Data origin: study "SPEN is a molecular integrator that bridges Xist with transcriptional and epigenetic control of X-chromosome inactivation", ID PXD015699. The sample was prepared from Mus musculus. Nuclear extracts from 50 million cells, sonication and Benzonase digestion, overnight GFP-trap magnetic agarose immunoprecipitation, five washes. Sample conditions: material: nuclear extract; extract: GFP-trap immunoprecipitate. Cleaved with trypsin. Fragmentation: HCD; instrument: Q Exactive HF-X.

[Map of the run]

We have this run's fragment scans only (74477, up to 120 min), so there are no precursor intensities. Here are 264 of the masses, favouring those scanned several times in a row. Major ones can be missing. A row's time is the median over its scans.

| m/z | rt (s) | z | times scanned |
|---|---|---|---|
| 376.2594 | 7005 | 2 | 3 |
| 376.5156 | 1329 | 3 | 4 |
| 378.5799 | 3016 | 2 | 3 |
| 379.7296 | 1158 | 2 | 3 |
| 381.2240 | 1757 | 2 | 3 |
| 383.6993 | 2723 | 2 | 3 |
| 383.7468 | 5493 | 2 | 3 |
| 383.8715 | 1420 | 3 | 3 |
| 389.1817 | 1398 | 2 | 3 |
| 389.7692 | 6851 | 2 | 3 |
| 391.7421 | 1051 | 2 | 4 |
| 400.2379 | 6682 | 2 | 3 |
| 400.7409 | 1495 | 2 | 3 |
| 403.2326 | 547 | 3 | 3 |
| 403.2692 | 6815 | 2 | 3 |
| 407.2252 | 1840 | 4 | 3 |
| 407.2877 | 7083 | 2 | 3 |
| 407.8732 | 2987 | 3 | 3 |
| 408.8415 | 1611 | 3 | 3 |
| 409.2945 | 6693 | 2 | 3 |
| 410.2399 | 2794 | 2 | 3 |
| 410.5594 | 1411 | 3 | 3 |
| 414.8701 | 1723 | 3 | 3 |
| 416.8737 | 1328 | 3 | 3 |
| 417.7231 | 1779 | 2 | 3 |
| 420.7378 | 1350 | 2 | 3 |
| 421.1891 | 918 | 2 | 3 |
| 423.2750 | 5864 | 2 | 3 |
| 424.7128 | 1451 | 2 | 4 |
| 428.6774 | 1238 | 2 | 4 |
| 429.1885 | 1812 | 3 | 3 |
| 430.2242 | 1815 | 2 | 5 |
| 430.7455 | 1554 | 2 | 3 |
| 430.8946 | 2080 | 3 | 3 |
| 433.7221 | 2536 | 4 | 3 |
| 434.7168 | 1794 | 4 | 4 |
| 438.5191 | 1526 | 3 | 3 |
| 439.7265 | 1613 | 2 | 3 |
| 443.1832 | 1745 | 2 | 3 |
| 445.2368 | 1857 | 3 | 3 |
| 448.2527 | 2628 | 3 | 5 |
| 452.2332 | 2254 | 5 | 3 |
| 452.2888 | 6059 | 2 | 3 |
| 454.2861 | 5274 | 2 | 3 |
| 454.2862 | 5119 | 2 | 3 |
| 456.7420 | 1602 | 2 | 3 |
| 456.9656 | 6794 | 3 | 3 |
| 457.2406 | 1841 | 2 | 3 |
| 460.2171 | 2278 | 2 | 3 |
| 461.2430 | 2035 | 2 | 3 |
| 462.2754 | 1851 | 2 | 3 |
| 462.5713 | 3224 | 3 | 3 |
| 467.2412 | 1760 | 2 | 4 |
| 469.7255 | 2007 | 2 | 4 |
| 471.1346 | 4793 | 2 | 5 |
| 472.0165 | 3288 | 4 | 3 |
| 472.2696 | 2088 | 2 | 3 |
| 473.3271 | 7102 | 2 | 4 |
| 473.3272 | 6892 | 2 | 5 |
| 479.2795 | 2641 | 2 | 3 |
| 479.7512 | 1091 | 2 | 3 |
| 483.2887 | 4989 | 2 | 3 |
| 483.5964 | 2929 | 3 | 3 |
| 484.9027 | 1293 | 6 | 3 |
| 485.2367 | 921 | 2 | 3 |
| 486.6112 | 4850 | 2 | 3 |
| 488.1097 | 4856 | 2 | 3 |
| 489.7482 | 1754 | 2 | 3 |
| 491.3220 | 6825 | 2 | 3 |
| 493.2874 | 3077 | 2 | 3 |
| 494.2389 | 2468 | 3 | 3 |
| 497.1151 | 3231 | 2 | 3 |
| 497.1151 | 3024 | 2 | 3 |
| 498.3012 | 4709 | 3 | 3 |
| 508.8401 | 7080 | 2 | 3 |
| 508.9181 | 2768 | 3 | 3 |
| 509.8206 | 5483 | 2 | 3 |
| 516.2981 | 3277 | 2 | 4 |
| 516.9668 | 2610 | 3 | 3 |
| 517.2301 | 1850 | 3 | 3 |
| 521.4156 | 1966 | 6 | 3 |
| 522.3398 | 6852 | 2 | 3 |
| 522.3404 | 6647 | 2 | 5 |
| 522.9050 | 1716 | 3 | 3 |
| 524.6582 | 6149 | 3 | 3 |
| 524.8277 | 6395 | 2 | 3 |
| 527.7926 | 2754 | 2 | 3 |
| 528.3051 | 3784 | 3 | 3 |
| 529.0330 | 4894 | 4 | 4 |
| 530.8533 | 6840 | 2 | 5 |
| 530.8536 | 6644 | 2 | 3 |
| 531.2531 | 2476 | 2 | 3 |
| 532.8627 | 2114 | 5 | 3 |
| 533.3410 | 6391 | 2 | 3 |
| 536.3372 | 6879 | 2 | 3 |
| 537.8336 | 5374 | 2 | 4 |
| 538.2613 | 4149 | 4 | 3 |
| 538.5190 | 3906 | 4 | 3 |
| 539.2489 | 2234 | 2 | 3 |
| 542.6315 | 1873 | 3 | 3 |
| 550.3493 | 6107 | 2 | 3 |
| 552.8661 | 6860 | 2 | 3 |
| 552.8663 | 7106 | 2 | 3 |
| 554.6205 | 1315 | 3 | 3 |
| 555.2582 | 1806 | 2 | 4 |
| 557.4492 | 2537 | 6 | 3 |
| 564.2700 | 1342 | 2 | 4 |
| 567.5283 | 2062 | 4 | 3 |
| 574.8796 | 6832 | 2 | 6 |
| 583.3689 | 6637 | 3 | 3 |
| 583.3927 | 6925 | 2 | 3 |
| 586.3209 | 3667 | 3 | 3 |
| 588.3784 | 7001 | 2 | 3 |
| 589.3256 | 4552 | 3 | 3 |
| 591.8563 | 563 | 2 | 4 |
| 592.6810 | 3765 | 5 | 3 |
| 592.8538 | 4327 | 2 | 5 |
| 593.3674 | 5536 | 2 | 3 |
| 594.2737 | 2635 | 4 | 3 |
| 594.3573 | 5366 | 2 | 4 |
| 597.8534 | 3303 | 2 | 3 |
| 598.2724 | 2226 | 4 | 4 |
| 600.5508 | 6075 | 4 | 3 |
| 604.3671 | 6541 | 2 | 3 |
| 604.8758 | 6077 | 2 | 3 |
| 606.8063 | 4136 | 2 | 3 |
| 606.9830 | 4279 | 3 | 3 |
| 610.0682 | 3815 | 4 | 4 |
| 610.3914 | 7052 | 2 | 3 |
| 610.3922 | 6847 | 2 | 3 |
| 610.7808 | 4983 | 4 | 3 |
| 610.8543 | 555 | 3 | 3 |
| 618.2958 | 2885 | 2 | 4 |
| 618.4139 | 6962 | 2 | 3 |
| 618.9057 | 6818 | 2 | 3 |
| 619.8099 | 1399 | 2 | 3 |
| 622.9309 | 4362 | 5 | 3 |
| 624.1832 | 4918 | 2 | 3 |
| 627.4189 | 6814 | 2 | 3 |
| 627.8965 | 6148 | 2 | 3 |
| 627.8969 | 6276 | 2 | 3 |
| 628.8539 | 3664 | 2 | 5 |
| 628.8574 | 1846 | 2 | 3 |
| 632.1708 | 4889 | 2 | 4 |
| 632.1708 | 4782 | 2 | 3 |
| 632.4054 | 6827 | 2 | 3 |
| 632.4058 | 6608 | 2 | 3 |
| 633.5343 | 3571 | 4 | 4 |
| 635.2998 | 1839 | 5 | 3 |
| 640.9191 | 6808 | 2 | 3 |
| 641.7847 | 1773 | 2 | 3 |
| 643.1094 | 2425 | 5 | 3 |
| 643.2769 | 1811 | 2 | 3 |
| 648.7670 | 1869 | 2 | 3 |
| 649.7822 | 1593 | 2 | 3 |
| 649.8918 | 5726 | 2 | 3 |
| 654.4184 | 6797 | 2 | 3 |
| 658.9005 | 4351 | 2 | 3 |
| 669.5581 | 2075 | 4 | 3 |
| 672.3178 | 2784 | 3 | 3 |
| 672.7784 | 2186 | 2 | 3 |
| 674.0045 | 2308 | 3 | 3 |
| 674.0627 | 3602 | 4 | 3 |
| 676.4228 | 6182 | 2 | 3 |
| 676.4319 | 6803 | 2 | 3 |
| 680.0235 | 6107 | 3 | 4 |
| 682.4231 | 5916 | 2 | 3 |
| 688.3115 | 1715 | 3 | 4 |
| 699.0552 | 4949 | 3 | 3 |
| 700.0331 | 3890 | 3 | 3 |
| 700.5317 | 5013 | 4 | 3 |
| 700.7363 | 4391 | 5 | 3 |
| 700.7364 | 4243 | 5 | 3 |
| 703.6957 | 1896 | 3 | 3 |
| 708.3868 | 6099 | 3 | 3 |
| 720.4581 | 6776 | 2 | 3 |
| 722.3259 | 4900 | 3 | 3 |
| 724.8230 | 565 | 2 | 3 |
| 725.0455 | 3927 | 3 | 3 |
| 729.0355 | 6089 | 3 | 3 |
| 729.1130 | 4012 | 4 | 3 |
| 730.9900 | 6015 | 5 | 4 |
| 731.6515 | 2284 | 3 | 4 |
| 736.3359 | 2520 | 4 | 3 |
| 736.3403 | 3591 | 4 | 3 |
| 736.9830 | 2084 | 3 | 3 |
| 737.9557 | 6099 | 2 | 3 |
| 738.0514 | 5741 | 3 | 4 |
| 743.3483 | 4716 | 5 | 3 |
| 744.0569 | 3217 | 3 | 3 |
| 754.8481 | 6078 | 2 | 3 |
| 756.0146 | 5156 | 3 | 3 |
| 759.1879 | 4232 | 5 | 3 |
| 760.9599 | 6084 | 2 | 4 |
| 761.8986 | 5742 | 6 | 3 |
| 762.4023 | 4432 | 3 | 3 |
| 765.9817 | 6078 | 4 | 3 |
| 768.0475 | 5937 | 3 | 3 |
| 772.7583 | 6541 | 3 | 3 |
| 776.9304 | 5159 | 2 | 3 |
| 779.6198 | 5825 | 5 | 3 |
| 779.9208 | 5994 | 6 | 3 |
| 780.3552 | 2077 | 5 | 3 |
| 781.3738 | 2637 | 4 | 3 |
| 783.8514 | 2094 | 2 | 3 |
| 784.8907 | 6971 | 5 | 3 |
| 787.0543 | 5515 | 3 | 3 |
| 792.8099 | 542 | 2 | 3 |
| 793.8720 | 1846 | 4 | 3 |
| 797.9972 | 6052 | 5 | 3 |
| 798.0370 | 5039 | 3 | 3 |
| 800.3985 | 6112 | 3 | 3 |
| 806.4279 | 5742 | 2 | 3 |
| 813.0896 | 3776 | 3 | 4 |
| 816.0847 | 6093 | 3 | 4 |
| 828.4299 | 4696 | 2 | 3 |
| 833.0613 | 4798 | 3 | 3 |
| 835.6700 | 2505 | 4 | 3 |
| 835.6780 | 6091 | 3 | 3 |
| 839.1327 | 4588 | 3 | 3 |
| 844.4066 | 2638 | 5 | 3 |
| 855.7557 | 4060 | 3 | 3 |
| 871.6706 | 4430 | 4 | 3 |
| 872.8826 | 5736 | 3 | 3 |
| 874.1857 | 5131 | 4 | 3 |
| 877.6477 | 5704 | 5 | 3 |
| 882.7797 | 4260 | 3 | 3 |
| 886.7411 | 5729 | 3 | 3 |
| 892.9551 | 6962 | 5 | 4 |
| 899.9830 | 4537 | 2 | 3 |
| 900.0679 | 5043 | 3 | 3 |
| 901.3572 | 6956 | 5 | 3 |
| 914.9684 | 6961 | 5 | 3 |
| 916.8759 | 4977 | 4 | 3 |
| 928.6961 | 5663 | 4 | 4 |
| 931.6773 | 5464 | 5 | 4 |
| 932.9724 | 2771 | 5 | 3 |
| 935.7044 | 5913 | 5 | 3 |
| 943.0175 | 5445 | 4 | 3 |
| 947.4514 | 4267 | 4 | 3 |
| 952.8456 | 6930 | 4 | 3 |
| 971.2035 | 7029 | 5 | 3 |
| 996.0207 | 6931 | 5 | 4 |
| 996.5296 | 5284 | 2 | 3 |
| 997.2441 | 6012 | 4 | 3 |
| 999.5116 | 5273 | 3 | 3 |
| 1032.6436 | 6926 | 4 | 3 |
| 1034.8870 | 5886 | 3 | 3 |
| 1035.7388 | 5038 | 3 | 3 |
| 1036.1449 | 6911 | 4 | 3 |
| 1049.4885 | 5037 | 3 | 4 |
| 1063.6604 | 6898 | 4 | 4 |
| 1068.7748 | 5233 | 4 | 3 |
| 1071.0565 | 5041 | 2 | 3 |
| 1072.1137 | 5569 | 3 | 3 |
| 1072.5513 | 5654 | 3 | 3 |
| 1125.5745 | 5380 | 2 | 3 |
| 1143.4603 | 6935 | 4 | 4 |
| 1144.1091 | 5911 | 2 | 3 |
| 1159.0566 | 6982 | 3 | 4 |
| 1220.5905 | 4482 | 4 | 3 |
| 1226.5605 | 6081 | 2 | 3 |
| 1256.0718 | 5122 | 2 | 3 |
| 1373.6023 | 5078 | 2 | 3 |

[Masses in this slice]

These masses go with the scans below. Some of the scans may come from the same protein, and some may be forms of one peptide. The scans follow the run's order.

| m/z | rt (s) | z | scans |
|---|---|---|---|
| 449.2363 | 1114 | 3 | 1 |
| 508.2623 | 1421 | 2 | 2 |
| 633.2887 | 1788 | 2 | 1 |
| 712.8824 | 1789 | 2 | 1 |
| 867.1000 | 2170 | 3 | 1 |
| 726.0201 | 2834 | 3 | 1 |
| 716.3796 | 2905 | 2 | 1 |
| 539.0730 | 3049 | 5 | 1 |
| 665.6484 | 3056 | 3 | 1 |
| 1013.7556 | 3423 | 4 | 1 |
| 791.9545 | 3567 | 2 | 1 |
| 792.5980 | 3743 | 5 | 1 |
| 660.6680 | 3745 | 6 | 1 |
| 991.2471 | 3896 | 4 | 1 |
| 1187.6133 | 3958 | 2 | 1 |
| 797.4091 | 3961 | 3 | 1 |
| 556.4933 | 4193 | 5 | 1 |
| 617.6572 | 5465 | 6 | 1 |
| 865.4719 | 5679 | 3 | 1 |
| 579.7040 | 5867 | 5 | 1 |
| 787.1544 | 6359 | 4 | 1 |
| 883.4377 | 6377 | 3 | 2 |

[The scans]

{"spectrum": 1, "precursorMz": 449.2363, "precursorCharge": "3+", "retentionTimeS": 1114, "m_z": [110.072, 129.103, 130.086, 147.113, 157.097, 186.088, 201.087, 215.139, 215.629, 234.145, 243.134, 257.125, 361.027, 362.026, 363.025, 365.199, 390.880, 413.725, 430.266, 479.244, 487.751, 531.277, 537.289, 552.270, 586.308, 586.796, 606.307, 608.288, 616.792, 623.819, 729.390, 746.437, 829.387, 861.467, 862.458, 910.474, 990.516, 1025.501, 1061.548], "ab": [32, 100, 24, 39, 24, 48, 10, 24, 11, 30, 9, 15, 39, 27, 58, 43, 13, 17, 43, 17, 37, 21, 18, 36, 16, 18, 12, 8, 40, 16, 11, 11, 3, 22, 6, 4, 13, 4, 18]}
Leading candidate: VGQAEDSTKPVSK 99%
From: Nuclear pore complex protein Nup214 (Nup214, Q80U93)
Fragment ions: a2 at 129.10, y1-NH3 at 130.09, y1 at 147.11, b2 at 157.10, GQ internal at 186.09, AE internal at 201.09, y2 at 234.15, GQA internal at 257.13, y4 at 430.27, y10²⁺ at 531.28, y11-NH3²⁺ at 586.80, y12²⁺ at 623.82, y7 at 746.44, y8 at 861.47, y9 at 990.52, y10 at 1061.55

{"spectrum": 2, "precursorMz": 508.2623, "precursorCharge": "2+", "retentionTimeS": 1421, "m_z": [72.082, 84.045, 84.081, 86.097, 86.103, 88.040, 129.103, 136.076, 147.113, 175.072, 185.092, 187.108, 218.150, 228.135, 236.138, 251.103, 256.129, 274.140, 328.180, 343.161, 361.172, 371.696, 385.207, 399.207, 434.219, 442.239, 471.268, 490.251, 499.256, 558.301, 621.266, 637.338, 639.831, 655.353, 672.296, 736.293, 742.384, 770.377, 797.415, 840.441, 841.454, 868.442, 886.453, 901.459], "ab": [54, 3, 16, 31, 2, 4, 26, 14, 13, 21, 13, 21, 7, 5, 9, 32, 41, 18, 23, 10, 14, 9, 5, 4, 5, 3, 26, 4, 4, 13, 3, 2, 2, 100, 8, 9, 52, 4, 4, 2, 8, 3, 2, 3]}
Leading candidate: SSVSPSPAAGR 99%
From: Nuclear pore complex protein Nup214 (Nup214, Q80U93)
Fragment ions: V immonium at 72.08, b2 at 175.07, SP internal at 185.09, SV internal at 187.11, y5²⁺ at 236.14, b3-H2O at 256.13, b3 at 274.14, y7²⁺ at 328.18, b4-H2O at 343.16, b4 at 361.17, y8²⁺ at 371.70, y5 at 471.27, precursor-H2O²⁺ at 499.26, y6 at 558.30, y7-H2O at 637.34, y7 at 655.35, y8 at 742.38, y9 at 841.45

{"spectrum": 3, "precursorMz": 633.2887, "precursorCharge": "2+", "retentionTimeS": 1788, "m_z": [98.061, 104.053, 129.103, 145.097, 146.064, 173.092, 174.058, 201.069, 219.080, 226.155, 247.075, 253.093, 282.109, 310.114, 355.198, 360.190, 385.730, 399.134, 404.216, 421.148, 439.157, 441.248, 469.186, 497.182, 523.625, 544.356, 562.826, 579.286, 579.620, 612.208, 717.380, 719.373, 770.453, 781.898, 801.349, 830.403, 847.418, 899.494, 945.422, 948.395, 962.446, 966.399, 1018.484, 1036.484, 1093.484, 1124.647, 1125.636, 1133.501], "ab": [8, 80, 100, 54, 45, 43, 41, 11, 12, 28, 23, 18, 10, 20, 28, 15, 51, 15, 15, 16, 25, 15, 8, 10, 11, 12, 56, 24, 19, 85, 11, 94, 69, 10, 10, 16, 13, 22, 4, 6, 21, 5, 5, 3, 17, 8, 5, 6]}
Leading candidate: TAMDNSEIAGEK 90%
From: MICOS complex subunit Mic60 (Immt, Q8CAQ8)
Fragment ions: M immonium at 104.05, y1-H2O at 129.10, a2 at 145.10, b2 at 173.09, y4 at 404.22, y8 at 847.42, y9-NH3 at 945.42, y9 at 962.45, y10 at 1093.48

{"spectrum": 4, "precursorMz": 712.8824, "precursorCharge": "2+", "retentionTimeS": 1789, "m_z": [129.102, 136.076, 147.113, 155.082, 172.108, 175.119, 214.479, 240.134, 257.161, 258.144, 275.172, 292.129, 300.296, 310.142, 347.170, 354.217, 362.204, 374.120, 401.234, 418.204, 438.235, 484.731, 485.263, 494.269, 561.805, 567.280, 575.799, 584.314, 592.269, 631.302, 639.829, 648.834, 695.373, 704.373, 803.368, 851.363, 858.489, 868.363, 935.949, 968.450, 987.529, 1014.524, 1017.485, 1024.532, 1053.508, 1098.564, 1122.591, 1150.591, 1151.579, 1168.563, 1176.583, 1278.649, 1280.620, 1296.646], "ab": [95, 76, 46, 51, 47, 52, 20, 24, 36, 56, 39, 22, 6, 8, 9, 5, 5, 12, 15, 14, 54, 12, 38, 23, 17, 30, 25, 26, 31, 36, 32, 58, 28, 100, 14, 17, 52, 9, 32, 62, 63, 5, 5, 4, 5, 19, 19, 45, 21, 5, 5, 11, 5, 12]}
Leading candidate: MLRESLKEYQK 99%
From: Nuclear pore complex protein Nup155 (Nup155, Q99P88)
Fragment ions: y1-H2O at 129.10, Y immonium at 136.08, y1 at 147.11, y2-H2O at 257.16, y2-NH3 at 258.14, y2 at 275.17, YQ internal at 292.13, b3 at 401.23, y3 at 438.24, b8-H2O²⁺ at 485.26, b8²⁺ at 494.27, y4 at 567.28, b9²⁺ at 575.80, b10²⁺ at 639.83, y5 at 695.37, precursor-NH3²⁺ at 704.37, b7 at 858.49, b8 at 987.53, y8 at 1024.53, a9 at 1122.59, b9 at 1150.59, b10 at 1278.65

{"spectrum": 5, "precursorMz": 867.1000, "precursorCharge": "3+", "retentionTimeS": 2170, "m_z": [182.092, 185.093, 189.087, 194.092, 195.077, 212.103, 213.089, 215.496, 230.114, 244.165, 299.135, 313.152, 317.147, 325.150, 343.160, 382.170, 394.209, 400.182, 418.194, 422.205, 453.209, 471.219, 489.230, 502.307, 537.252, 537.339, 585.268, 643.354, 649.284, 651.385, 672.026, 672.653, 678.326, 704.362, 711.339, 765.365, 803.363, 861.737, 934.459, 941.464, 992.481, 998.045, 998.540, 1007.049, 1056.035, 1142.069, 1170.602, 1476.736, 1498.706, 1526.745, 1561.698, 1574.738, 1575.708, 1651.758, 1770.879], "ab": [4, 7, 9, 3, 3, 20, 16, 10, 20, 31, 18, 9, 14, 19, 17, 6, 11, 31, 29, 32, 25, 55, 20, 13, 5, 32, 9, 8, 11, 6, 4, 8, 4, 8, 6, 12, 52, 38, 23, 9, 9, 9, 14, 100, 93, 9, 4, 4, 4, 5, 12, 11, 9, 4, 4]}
Leading candidate: STQTAPSSAPSTGQKS(+79.97)PRVNPPVPK 85%
From: Nuclear pore complex protein Nup214 (Nup214, Q80U93)
Fragment ions: PS internal at 185.09, b2 at 189.09, NP internal at 212.10, TQ internal at 230.11, y2 at 244.17, b3-H2O at 299.14, b3 at 317.15, APSS internal at 343.16, b4-H2O at 400.18, b4 at 418.19, b5-H2O at 471.22, b5 at 489.23, y9²⁺ at 502.31, y5 at 537.34, y6 at 651.39, y20-H3PO4²⁺ at 1007.05, y20²⁺ at 1056.04, y22²⁺ at 1142.07, y10 at 1170.60, b16-H3PO4 at 1498.71

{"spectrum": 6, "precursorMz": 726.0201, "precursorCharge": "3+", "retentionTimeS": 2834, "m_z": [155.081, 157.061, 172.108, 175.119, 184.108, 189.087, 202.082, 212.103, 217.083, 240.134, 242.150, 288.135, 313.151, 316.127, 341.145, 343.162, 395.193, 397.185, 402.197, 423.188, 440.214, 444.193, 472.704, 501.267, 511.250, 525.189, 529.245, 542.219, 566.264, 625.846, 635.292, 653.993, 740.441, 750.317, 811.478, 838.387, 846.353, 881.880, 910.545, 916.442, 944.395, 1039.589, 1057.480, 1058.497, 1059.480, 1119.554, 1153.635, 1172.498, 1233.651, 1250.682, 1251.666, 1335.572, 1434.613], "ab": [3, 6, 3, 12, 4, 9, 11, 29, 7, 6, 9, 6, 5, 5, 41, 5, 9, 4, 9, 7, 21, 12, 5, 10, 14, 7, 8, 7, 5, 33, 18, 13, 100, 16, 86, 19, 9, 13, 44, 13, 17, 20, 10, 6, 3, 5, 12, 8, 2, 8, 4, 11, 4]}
Leading candidate: SEKGVIQVYDLGHDGQGMSR 99%
From: Nuclear pore complex protein Nup155 (Nup155, Q99P88)
Fragment ions: y1 at 175.12, a2 at 189.09, b2 at 217.08, b4 at 402.20, y8²⁺ at 444.19, y9²⁺ at 472.70, b5 at 501.27, y10²⁺ at 529.25, y6 at 635.29, y18³⁺ at 653.99, y7 at 750.32, y15²⁺ at 838.39, y17²⁺ at 916.44, y9 at 944.40, y10 at 1057.48, y11 at 1172.50, y12 at 1335.57
Probable second peptide in the scan: SNPNEVAPALQGVR/2 at m/z 726.38, with b2 at 202.08, b5 at 542.22, y7 at 740.44, y8 at 811.48, y9 at 910.55, y10 at 1039.59, y11 at 1153.64, y12 at 1250.68

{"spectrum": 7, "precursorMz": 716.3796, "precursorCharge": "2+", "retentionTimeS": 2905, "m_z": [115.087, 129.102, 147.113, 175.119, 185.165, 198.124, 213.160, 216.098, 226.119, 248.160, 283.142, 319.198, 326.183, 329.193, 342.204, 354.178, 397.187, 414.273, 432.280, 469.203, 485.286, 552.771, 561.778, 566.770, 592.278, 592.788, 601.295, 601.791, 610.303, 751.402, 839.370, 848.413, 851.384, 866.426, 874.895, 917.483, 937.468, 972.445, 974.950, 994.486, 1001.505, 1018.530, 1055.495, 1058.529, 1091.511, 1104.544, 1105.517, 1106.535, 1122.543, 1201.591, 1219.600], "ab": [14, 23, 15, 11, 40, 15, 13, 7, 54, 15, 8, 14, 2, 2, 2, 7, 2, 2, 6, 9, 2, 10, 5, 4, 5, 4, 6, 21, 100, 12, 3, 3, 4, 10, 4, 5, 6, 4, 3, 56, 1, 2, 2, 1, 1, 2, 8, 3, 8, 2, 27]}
Leading candidate: VIPQGADSTMLATK 99%
From: Nuclear pore complex protein Nup214 (Nup214, Q80U93)
Fragment ions: y1-H2O at 129.10, y1 at 147.11, a2 at 185.17, PQ-CO internal at 198.12, b2 at 213.16, PQ internal at 226.12, y2 at 248.16, PQG internal at 283.14, y3 at 319.20, PQGA internal at 354.18, y4-H2O at 414.27, y4 at 432.28, PQGAD internal at 469.20, y11-H2O²⁺ at 552.77, y11²⁺ at 561.78, y12-H2O²⁺ at 601.30, y12-NH3²⁺ at 601.79, y12²⁺ at 610.30, y7 at 751.40, y8-H2O at 848.41, y8 at 866.43, y9 at 937.47, y10 at 994.49, y11-H2O at 1104.54, y11-NH3 at 1105.52, y11 at 1122.54, y12-H2O at 1201.59, y12 at 1219.60

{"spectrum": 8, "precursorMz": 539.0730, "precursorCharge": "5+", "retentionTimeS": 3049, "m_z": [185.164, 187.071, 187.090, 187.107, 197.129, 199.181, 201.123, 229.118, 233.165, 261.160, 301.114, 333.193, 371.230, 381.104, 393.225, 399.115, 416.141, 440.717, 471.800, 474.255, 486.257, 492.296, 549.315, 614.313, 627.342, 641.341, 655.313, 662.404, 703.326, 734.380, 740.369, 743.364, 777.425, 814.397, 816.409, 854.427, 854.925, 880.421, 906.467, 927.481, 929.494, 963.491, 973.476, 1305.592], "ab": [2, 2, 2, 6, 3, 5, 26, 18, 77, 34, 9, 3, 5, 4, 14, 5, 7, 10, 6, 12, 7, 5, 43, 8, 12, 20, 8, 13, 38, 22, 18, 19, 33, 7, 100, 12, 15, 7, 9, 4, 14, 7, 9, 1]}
Leading candidate: KEIDQEAAVEVSQLRDPQHDLDR 90%
From: Cytochrome b-c1 complex subunit Rieske, mitochondrial (Uqcrfs1, Q9CR68)
Fragment ions: b3 at 371.23, y7²⁺ at 440.72, b4 at 486.26, b5 at 614.31, y5 at 655.31, y12²⁺ at 740.37, b6 at 743.36, b7 at 814.40, y14²⁺ at 854.43, y14²⁺ M+1 at 854.93, y7 at 880.42, b16²⁺ at 906.47
Probable second peptide in the scan: FLIDNPTEK/2 at m/z 538.79, with b2 at 261.16, y4 at 474.26, y6 at 703.33, y7 at 816.41, y8 at 929.49

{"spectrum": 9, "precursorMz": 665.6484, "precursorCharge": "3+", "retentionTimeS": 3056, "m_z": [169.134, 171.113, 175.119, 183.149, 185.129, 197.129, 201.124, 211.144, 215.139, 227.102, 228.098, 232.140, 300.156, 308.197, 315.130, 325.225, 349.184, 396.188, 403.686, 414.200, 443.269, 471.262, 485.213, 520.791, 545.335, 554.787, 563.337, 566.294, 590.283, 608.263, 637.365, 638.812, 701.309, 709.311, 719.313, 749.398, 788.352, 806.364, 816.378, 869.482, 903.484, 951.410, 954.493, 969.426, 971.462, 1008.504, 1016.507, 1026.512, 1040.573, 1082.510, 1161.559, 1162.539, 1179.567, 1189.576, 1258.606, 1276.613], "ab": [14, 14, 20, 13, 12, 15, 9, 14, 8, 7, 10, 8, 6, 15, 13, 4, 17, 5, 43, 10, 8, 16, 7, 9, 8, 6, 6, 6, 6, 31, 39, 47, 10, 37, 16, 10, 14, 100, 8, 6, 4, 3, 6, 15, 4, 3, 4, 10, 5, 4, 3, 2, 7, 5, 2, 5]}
Leading candidate: SSASVTGEPPLYPTGSDSSR 99%
From: Nuclear pore complex protein Nup214 (Nup214, Q80U93)
Fragment ions: y1 at 175.12, PL-CO internal at 183.15, VT internal at 201.12, PL internal at 211.14, EP internal at 227.10, b3-H2O at 228.10, PPL internal at 308.20, b4-H2O at 315.13, y3 at 349.18, y8²⁺ at 403.69, b5-H2O at 414.20, PPLY internal at 471.26, y9²⁺ at 485.21, b7 at 590.28, y6 at 608.26, y12²⁺ at 638.81, b8-H2O at 701.31, y7 at 709.31, b8 at 719.31, y8-H2O at 788.35, y8 at 806.36, b9 at 816.38, y9-H2O at 951.41, y9 at 969.43, b11-H2O at 1008.50, b11 at 1026.51, y10 at 1082.51, y11-H2O at 1161.56, y11-NH3 at 1162.54, y11 at 1179.57, b12 at 1189.58, y12-H2O at 1258.61, y12 at 1276.61

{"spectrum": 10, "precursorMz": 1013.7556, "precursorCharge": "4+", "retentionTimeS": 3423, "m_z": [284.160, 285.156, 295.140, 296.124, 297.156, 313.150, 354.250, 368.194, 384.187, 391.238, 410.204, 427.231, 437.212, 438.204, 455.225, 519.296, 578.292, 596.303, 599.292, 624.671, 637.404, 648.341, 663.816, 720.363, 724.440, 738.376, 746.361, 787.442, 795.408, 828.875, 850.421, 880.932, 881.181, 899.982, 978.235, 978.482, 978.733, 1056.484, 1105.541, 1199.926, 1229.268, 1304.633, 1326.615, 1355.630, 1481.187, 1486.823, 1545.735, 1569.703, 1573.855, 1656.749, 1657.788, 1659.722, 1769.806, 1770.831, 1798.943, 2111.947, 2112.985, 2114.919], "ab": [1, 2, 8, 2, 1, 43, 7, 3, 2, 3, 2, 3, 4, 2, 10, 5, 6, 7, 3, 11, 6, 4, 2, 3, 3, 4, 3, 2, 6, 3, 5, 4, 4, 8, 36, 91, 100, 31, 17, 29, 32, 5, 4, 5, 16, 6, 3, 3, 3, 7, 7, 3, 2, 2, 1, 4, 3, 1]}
Leading candidate: AAPQSPSVPKKPGPPVLSSDPNMLSNEEAGHHFEQMLK 90%
From: Nuclear pore complex protein Nup155 (Nup155, Q99P88)
Fragment ions: PSV internal at 284.16, PQS-H2O internal at 295.14, APQ internal at 297.16, PQS internal at 313.15, PKK internal at 354.25, b4 at 368.19, APQS internal at 384.19, y3 at 391.24, PQSP internal at 410.20, a5 at 427.23, b5-H2O at 437.21, b5-NH3 at 438.20, b5 at 455.23, y4 at 519.30, PQSPSV internal at 596.30, y10²⁺ at 599.29, PSVPKK internal at 637.40, y5 at 648.34, y11²⁺ at 663.82, b8-H2O at 720.36, b8 at 738.38, y6 at 795.41, y14²⁺ at 828.88, y36⁴⁺ at 978.24, y36⁴⁺ M+1 at 978.48, y36⁴⁺ M+2 at 978.73, y18²⁺ at 1056.48, y30³⁺ at 1105.54, y33³⁺ at 1199.93, y11 at 1326.62, y24²⁺ at 1355.63, y27²⁺ at 1481.19, y13 at 1569.70, y14 at 1656.75, y30²⁺ at 1657.79, y15 at 1769.81, y18 at 2111.95

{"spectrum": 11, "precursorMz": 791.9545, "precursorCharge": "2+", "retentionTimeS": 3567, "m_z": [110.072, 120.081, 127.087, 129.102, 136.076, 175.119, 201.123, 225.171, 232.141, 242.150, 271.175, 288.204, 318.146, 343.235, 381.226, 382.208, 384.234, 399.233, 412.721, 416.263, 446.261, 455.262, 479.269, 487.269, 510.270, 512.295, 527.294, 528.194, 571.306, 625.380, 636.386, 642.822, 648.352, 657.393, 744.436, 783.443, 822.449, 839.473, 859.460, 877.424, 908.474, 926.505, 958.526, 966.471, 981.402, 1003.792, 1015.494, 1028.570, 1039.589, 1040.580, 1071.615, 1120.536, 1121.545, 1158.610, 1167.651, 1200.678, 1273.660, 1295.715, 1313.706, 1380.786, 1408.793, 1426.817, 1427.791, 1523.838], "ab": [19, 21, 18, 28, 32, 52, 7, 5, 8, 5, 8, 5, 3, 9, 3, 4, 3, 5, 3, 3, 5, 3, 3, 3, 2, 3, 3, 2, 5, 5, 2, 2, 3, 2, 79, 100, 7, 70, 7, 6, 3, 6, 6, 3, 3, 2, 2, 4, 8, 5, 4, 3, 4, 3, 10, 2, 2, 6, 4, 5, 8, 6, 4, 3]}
Leading candidate: RLNQLVDSLQQLR 99%
From: Nuclear pore complex protein Nup214 (Nup214, Q80U93)
Fragment ions: y1 at 175.12, SL internal at 201.12, QL internal at 242.15, y2-NH3 at 271.18, y2 at 288.20, b3 at 384.23, y3-NH3 at 399.23, y3 at 416.26, NQLV internal at 455.26, b4 at 512.30, y4-NH3 at 527.29, b5 at 625.38, b11²⁺ at 648.35, y5 at 657.39, y6 at 744.44, precursor-NH3²⁺ at 783.44, b7-NH3 at 822.45, b7 at 839.47, y7 at 859.46, b8 at 926.51, y8 at 958.53, b9 at 1039.59, y9 at 1071.62, b10 at 1167.65, b11 at 1295.72, y11 at 1313.71, b12 at 1408.79, y12 at 1426.82

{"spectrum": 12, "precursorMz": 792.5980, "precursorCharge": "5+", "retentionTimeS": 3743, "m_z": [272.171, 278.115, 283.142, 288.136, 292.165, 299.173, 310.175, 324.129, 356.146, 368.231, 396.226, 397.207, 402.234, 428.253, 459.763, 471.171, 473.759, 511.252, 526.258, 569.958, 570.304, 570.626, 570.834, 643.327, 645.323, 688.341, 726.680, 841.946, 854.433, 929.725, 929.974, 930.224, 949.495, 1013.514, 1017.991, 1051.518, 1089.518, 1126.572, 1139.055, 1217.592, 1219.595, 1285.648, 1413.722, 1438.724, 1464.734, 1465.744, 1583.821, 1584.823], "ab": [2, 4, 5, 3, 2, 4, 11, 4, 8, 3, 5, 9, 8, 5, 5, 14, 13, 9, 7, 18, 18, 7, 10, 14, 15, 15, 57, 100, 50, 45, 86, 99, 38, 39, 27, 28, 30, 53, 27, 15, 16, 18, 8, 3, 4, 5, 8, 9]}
Leading candidate: KDPQGLGLHFYKHGEPEEDVVGLQTFQERLNSYK 90%
From: Nuclear pore complex protein Nup155 (Nup155, Q99P88)
Fragment ions: PQG internal at 283.14, y2-H2O at 292.17, QGL internal at 299.17, y2 at 310.18, HGE internal at 324.13, EPE internal at 356.15, b8-H2O²⁺ at 396.23, y3 at 397.21, PEED internal at 471.17, b9²⁺ at 473.76, y4 at 511.25, b5 at 526.26, b15³⁺ at 569.96, y10²⁺ at 643.33, b17³⁺ at 645.32, b18³⁺ at 688.34, b19³⁺ at 726.68, y14²⁺ at 841.95, b15²⁺ at 854.43, y17²⁺ at 1013.51, b19²⁺ at 1089.52, y19²⁺ at 1126.57, b20²⁺ at 1139.06, y21²⁺ at 1219.60, y10 at 1285.65, y11 at 1413.72, y13 at 1583.82, y13 M+1 at 1584.82

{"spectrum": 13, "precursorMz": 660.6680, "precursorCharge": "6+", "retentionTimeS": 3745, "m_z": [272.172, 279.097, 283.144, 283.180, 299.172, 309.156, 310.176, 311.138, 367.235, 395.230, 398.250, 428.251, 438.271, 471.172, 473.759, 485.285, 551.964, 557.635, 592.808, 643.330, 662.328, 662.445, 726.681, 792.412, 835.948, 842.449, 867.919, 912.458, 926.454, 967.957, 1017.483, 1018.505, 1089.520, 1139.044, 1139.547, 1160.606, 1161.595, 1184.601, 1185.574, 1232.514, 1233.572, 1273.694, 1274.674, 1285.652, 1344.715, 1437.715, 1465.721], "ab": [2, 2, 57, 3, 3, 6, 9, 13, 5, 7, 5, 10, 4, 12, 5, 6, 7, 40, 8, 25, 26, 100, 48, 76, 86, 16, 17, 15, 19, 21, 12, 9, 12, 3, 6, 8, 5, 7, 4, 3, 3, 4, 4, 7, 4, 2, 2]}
Same neutral mass as scan 12, at another charge and at about the same time. Shared peaks include that scan's b9²⁺, b19²⁺, b19³⁺, b20²⁺, y2, y10 and y10²⁺.
Leading candidate: KDPQGLGLHFYKHGEPEEDVVGLQTFQERLNSYK 60%
From: Nuclear pore complex protein Nup155 (Nup155, Q99P88), if the peptide is right
Fragment ions: QGL internal at 299.17, y2 at 310.18, PEED internal at 471.17, b9²⁺ at 473.76, y9²⁺ at 592.81, y10²⁺ at 643.33, b19³⁺ at 726.68, y13²⁺ at 792.41, b19²⁺ at 1089.52, b20²⁺ at 1139.04, b20²⁺ M+1 at 1139.55, y9 at 1184.60, y10 at 1285.65

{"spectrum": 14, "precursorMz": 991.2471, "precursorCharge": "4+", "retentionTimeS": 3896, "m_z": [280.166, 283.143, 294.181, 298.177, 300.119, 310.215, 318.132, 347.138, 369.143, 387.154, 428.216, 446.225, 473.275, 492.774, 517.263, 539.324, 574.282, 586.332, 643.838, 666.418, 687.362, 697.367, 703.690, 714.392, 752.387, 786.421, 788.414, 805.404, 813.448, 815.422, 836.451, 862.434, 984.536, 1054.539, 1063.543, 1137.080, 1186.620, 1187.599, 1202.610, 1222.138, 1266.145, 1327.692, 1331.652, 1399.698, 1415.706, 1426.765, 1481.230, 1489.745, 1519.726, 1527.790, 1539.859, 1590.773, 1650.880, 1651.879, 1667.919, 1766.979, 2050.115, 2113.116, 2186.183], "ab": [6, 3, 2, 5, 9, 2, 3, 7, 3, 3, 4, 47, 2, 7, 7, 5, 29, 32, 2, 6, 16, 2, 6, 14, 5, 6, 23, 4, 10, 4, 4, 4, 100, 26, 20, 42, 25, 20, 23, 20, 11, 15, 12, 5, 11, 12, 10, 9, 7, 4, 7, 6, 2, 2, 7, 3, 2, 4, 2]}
Leading candidate: KEPVLVQTTDSSPSRPASSASFVASTESMPVTLGAPDSK 90%
From: Nuclear pore complex protein Nup214 (Nup214, Q80U93)
Fragment ions: PVT-H2O internal at 280.17, PVT internal at 298.18, PDS internal at 300.12, PVL internal at 310.22, TTD internal at 318.13, DSSP internal at 387.15, y4-H2O at 428.22, y4 at 446.23, y10²⁺ at 492.77, y5 at 517.26, y6 at 574.28, b6 at 666.42, y7 at 687.36, y8 at 788.41, y10 at 984.54, b21-H2O²⁺ at 1054.54, b21²⁺ at 1063.54, b22²⁺ at 1137.08, b23²⁺ at 1186.62, y12 at 1202.61, b24²⁺ at 1222.14, y13 at 1331.65, b28-NH3²⁺ at 1415.71, b29-NH3²⁺ at 1481.23, b29²⁺ at 1489.75, y15 at 1519.73, y16 at 1590.77

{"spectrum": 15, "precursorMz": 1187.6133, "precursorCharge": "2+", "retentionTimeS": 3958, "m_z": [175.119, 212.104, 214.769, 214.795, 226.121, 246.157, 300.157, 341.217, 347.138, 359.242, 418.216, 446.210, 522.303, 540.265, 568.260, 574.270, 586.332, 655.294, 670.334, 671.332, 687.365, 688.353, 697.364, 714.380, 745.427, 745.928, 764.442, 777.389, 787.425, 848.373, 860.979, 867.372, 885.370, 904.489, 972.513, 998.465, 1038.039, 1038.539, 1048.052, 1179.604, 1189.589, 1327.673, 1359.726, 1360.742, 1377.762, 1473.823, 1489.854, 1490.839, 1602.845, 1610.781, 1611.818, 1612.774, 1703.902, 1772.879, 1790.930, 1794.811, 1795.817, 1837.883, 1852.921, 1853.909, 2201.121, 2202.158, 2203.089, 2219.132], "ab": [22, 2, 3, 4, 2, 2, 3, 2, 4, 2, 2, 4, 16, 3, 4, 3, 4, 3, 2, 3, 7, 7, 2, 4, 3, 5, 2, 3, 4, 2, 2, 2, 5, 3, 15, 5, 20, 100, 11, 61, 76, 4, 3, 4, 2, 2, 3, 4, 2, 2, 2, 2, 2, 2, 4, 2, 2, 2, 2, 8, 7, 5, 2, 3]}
Leading candidate: LADMHSTEISLQQRLEYIAR 99%
From: Nuclear pore complex protein Nup155 (Nup155, Q99P88)
Fragment ions: y1 at 175.12, y2 at 246.16, b3 at 300.16, y3 at 359.24, y4 at 522.30, a5 at 540.27, b5 at 568.26, b6 at 655.29, y12²⁺ at 745.43, y12²⁺ M+1 at 745.93, y6 at 764.44, b8-H2O at 867.37, b8 at 885.37, y16²⁺ at 972.51, b9 at 998.47, y17²⁺ at 1038.04, y11-NH3 at 1359.73, y12 at 1489.85, b14 at 1610.78, b16 at 1852.92

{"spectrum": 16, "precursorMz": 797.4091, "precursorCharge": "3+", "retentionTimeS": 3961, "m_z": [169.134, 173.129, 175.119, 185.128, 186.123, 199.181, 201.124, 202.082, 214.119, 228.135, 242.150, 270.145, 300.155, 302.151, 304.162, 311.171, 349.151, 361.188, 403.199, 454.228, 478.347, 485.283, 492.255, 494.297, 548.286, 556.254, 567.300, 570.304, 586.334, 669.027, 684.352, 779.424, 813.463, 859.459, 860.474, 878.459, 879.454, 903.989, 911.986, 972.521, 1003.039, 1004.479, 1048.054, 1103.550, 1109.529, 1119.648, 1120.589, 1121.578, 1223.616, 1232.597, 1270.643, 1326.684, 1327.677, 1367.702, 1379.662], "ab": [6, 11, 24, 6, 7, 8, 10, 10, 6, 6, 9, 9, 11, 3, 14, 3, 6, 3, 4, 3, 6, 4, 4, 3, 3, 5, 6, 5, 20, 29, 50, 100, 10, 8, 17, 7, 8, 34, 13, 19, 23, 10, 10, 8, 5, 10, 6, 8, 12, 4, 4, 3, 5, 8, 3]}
Relative to scan 15, this peptide measures about 15.99 Da heavier. Shared peaks include that scan's b3, y1 and y16²⁺.
Leading candidate: LADM(+15.99)HSTEISLQQRLEYIAR 90%
From: Nuclear pore complex protein Nup155 (Nup155, Q99P88)
Fragment ions: y1 at 175.12, b2 at 185.13, b3 at 300.16, y14²⁺ at 860.47, y15²⁺ at 903.99, y16²⁺ at 972.52, y18²⁺ at 1103.55

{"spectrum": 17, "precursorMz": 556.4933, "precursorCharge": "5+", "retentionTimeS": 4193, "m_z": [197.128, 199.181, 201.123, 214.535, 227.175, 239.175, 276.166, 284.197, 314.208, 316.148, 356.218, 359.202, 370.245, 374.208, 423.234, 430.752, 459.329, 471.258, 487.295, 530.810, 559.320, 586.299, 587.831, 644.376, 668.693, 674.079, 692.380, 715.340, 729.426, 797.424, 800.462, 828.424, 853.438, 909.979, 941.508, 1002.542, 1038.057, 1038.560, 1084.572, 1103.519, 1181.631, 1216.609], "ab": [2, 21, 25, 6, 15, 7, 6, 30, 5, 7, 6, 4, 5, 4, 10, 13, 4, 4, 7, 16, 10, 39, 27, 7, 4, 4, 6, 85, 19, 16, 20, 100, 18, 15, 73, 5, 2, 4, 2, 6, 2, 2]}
Leading candidate: GMSISDLAGKLSTDDLNSLIAHAHRR 90%
From: MICOS complex subunit Mic60 (Immt, Q8CAQ8)
Fragment ions: SLI internal at 314.21, ISD internal at 316.15, LAGK internal at 370.25, y6²⁺ at 374.21, y7²⁺ at 430.75, y8²⁺ at 487.30, y9²⁺ at 530.81, y10²⁺ at 587.83, y11²⁺ at 644.38, y18³⁺ at 668.69, y19³⁺ at 692.38, y22³⁺ at 797.42, y15²⁺ at 853.44, y16²⁺ at 909.98, y18²⁺ at 1002.54, y19²⁺ at 1038.06, y19²⁺ M+1 at 1038.56
Probable second peptide in the scan: AVILEYFTR/2 at m/z 556.31, with y2 at 276.17, b3 at 284.20, y3 at 423.23, y4 at 586.30, y5 at 715.34, y6 at 828.42, y7 at 941.51

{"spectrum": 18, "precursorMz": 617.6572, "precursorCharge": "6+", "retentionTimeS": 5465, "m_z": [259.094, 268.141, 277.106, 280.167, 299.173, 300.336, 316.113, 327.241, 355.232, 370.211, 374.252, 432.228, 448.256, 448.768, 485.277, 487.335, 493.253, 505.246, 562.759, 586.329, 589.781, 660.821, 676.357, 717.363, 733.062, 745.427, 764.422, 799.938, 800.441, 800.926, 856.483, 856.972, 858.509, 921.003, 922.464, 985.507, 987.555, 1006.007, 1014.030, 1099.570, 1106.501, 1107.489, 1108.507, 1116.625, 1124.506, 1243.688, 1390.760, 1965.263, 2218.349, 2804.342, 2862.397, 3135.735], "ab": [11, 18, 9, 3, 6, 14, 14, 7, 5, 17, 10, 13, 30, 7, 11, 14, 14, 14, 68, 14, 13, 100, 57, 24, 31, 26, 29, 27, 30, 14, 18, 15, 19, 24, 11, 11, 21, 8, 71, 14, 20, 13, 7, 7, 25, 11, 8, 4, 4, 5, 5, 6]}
Leading candidate: (-17.03)-QRPQWKDSDPVLAGIGEEIAHFQKELEELKAR 99%
From: Nuclear pore complex protein Nup214 (Nup214, Q80U93)
Fragment ions: EE internal at 259.09, b2 at 268.14, AGIG internal at 299.17, GEE internal at 316.11, LAGI internal at 355.23, y3 at 374.25, y8-H2O²⁺ at 485.28, y4 at 487.34, b4 at 493.25, b8²⁺ at 505.25, b9²⁺ at 562.76, b11²⁺ at 660.82, y17³⁺ at 676.36, b12²⁺ at 717.36, y19³⁺ at 733.06, y6 at 745.43, y12²⁺ at 764.42, y13²⁺ at 799.94, y13²⁺ M+1 at 800.44, y14²⁺ at 856.48, y7 at 858.51, y15²⁺ at 921.00, b7 at 922.46, y16²⁺ at 985.51, y8 at 987.56, y17²⁺ at 1014.03, b9-H2O at 1106.50, b9-NH3 at 1107.49, b9 at 1124.51, y10 at 1243.69, y11 at 1390.76

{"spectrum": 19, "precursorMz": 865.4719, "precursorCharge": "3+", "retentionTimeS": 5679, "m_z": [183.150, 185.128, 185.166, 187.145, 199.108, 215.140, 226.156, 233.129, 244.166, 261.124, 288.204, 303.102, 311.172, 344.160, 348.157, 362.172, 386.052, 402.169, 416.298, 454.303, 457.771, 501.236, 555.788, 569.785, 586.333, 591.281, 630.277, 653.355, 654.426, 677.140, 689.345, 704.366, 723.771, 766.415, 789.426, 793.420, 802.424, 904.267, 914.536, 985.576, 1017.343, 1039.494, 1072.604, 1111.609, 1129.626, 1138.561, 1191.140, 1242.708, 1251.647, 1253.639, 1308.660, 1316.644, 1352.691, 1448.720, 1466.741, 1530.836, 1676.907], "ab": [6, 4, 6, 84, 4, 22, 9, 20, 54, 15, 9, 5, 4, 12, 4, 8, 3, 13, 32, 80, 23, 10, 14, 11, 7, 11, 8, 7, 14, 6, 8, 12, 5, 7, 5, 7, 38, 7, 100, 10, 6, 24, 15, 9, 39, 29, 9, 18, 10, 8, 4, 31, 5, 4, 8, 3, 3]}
Leading candidate: TIPYSDKLFGMVLGSAPYTVPLPK 90%
From: MICOS complex subunit Mic60 (Immt, Q8CAQ8)
Fragment ions: a2 at 187.15, b2 at 215.14, y2-H2O at 226.16, PY-CO internal at 233.13, y2 at 244.17, PY internal at 261.12, PYT-H2O internal at 344.16, PYS internal at 348.16, PYT internal at 362.17, y4 at 454.30, y8²⁺ at 457.77, PYSDK internal at 591.28, y6 at 654.43, PYSDKL internal at 704.37, y8 at 914.54, y9 at 985.58, y10 at 1072.60, y11-H2O at 1111.61, y11 at 1129.63, y12 at 1242.71, b11 at 1253.64, b12 at 1352.69, y16 at 1676.91

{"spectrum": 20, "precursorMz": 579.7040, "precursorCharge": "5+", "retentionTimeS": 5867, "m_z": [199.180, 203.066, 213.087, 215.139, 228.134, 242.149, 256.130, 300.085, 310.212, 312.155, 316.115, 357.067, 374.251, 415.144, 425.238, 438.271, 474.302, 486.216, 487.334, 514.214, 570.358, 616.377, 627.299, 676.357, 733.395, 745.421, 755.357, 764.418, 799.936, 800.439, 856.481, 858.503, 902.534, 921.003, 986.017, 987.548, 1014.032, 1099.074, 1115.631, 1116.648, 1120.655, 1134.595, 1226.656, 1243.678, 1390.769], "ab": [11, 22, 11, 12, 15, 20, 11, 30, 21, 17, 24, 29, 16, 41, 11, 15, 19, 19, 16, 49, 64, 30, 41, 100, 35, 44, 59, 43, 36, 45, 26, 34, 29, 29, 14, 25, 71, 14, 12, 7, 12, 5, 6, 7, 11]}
Relative to scan 18, the neutral mass is about 806.42 Da lighter. The peaks in common include scan 18's y8, y11, y12²⁺, y13²⁺, y14²⁺, y15²⁺, y17²⁺ and y17³⁺.
Leading candidate: DSDPVLAGIGEEIAHFQKELEELKAR 99%
From: Nuclear pore complex protein Nup214 (Nup214, Q80U93)
Fragment ions: b2 at 203.07, DP internal at 213.09, GIG internal at 228.13, LAG internal at 242.15, b3-H2O at 300.09, PVL internal at 310.21, DPV internal at 312.16, GEE internal at 316.12, y3 at 374.25, b4 at 415.14, DPVL internal at 425.24, PVLAG internal at 438.27, a5 at 486.22, y4 at 487.33, b5 at 514.21, y5 at 616.38, b6 at 627.30, y17³⁺ at 676.36, y6 at 745.42, b8 at 755.36, y12²⁺ at 764.42, y13²⁺ at 799.94, y13²⁺ M+1 at 800.44, y14²⁺ at 856.48, y7 at 858.50, y15²⁺ at 921.00, y8 at 987.55, y17²⁺ at 1014.03, y20²⁺ at 1134.60, y11 at 1390.77

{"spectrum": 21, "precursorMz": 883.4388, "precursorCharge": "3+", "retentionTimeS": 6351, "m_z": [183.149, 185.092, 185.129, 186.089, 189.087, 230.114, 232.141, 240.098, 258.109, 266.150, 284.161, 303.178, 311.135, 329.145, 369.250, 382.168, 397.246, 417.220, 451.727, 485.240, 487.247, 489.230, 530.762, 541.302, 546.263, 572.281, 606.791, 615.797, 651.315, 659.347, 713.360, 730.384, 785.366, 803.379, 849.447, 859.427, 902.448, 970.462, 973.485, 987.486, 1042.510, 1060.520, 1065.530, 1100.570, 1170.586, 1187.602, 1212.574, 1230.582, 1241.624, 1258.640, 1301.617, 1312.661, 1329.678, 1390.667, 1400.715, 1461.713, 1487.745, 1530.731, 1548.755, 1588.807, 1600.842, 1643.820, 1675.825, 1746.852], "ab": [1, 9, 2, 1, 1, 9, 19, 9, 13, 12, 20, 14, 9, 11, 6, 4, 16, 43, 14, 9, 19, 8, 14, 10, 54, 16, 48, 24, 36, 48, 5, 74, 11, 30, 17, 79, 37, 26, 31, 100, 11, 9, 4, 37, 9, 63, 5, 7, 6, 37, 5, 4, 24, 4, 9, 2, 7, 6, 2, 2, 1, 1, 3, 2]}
Leading candidate: PSVLGSMMVASTSAAASLQEALENAGR 99%
From: Nuclear pore complex protein Nup155 (Nup155, Q99P88)
Fragment ions: b2 at 185.09, AL internal at 185.13, NA internal at 186.09, ST internal at 189.09, SAA internal at 230.11, y2 at 232.14, QE-H2O internal at 240.10, QE internal at 258.11, b3-H2O at 266.15, b3 at 284.16, y3 at 303.18, QEA-H2O internal at 311.14, QEA internal at 329.15, a4 at 369.25, b4 at 397.25, y4 at 417.22, y9-H2O²⁺ at 485.24, b6 at 541.30, y5 at 546.26, y6 at 659.35, y7-NH3 at 713.36, y7 at 730.38, b8-H2O at 785.37, b8 at 803.38, y8 at 859.43, b9 at 902.45, y9-NH3 at 970.46, b10 at 973.49, y9 at 987.49, b11-H2O at 1042.51, b11 at 1060.52, y10 at 1100.57, y11-NH3 at 1170.59, y11 at 1187.60, b13-H2O at 1230.58, y12-NH3 at 1241.62, y12 at 1258.64, b14-H2O at 1301.62, y13-NH3 at 1312.66, y13 at 1329.68, b15 at 1390.67, y14 at 1400.72, b16 at 1461.71, y15 at 1487.75, b17-H2O at 1530.73, b18-H2O at 1643.82, y17 at 1675.83, y18 at 1746.85

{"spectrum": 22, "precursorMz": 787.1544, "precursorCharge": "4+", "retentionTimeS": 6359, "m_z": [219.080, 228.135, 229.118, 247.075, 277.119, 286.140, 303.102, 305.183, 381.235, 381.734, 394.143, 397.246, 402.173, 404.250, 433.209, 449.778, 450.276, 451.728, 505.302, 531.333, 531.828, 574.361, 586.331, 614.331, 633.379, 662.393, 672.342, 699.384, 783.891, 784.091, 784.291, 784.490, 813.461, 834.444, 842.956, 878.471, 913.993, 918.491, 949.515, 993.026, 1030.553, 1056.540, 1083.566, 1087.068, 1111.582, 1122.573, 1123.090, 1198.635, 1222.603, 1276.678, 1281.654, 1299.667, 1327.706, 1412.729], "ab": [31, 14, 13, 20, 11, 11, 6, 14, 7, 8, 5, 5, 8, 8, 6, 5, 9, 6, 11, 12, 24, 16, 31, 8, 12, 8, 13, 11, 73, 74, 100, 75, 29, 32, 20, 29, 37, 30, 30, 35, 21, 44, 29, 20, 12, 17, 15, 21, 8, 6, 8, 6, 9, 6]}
Leading candidate: PSVLGSMMVASTSAAASLQEALENAGRLIDR 90%
From: Nuclear pore complex protein Nup155 (Nup155, Q99P88)
Fragment ions: b4 at 397.25, b7 at 672.34, y15-NH3²⁺ at 834.44, y15²⁺ at 842.96, y16²⁺ at 878.47, y17²⁺ at 913.99, y18²⁺ at 949.52, y19²⁺ at 993.03, y21²⁺ at 1087.07

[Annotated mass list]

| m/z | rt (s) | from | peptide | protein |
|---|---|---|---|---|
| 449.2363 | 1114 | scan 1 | VGQAEDSTKPVSK | Nup214 |
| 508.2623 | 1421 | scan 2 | SSVSPSPAAGR | Nup214 |
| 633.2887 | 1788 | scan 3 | TAMDNSEIAGEK | Immt |
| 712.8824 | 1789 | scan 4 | MLRESLKEYQK | Nup155 |
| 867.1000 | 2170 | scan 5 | STQTAPSSAPSTGQKS(+79.97)PRVNPPVPK | Nup214 |
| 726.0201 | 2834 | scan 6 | SEKGVIQVYDLGHDGQGMSR | Nup155 |
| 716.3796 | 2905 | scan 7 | VIPQGADSTMLATK | Nup214 |
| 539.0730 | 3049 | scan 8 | KEIDQEAAVEVSQLRDPQHDLDR | Uqcrfs1 |
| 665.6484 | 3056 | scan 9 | SSASVTGEPPLYPTGSDSSR | Nup214 |
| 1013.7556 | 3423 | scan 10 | AAPQSPSVPKKPGPPVLSSDPNMLSNEEAGHHFEQMLK | Nup155 |
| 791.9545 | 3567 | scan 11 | RLNQLVDSLQQLR | Nup214 |
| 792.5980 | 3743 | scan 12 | KDPQGLGLHFYKHGEPEEDVVGLQTFQERLNSYK | Nup155 |
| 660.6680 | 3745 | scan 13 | KDPQGLGLHFYKHGEPEEDVVGLQTFQERLNSYK (uncertain) | Nup155, if the peptide is right |
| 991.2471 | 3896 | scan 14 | KEPVLVQTTDSSPSRPASSASFVASTESMPVTLGAPDSK | Nup214 |
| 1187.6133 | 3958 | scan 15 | LADMHSTEISLQQRLEYIAR | Nup155 |
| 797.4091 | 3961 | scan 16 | LADM(+15.99)HSTEISLQQRLEYIAR | Nup155 |
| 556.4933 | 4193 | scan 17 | GMSISDLAGKLSTDDLNSLIAHAHRR | Immt |
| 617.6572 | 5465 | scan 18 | (-17.03)-QRPQWKDSDPVLAGIGEEIAHFQKELEELKAR | Nup214 |
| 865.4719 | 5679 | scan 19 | TIPYSDKLFGMVLGSAPYTVPLPK | Immt |
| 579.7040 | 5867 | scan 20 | DSDPVLAGIGEEIAHFQKELEELKAR | Nup214 |
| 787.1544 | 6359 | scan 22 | PSVLGSMMVASTSAAASLQEALENAGRLIDR | Nup155 |
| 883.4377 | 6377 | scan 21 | PSVLGSMMVASTSAAASLQEALENAGR | Nup155 |

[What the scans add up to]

- Scans 1, 2, 5, 7, 9, 11, 14, 18 and 20: 9 peptides of Nuclear pore complex protein Nup214 (Nup214, Q80U93). These scans cover residues 489-508, 634-669, 686-717, 868-880, 1066-1079, 1351-1363 and 1549-1587 of its 2085 residues.
- Scans 3, 17 and 19: 3 peptides of MICOS complex subunit Mic60 (Immt, Q8CAQ8). These scans cover residues 78-101, 257-268 and 385-410 of its 757 residues.
- Scans 4, 6, 10, 12, 15, 16, 21 and 22: 7 peptides of Nuclear pore complex protein Nup155 (Nup155, Q99P88). These scans cover residues 2-32, 295-314, 896-906, 940-973, 988-1025 and 1101-1120 of its 1391 residues. Scan 13 may belong here too.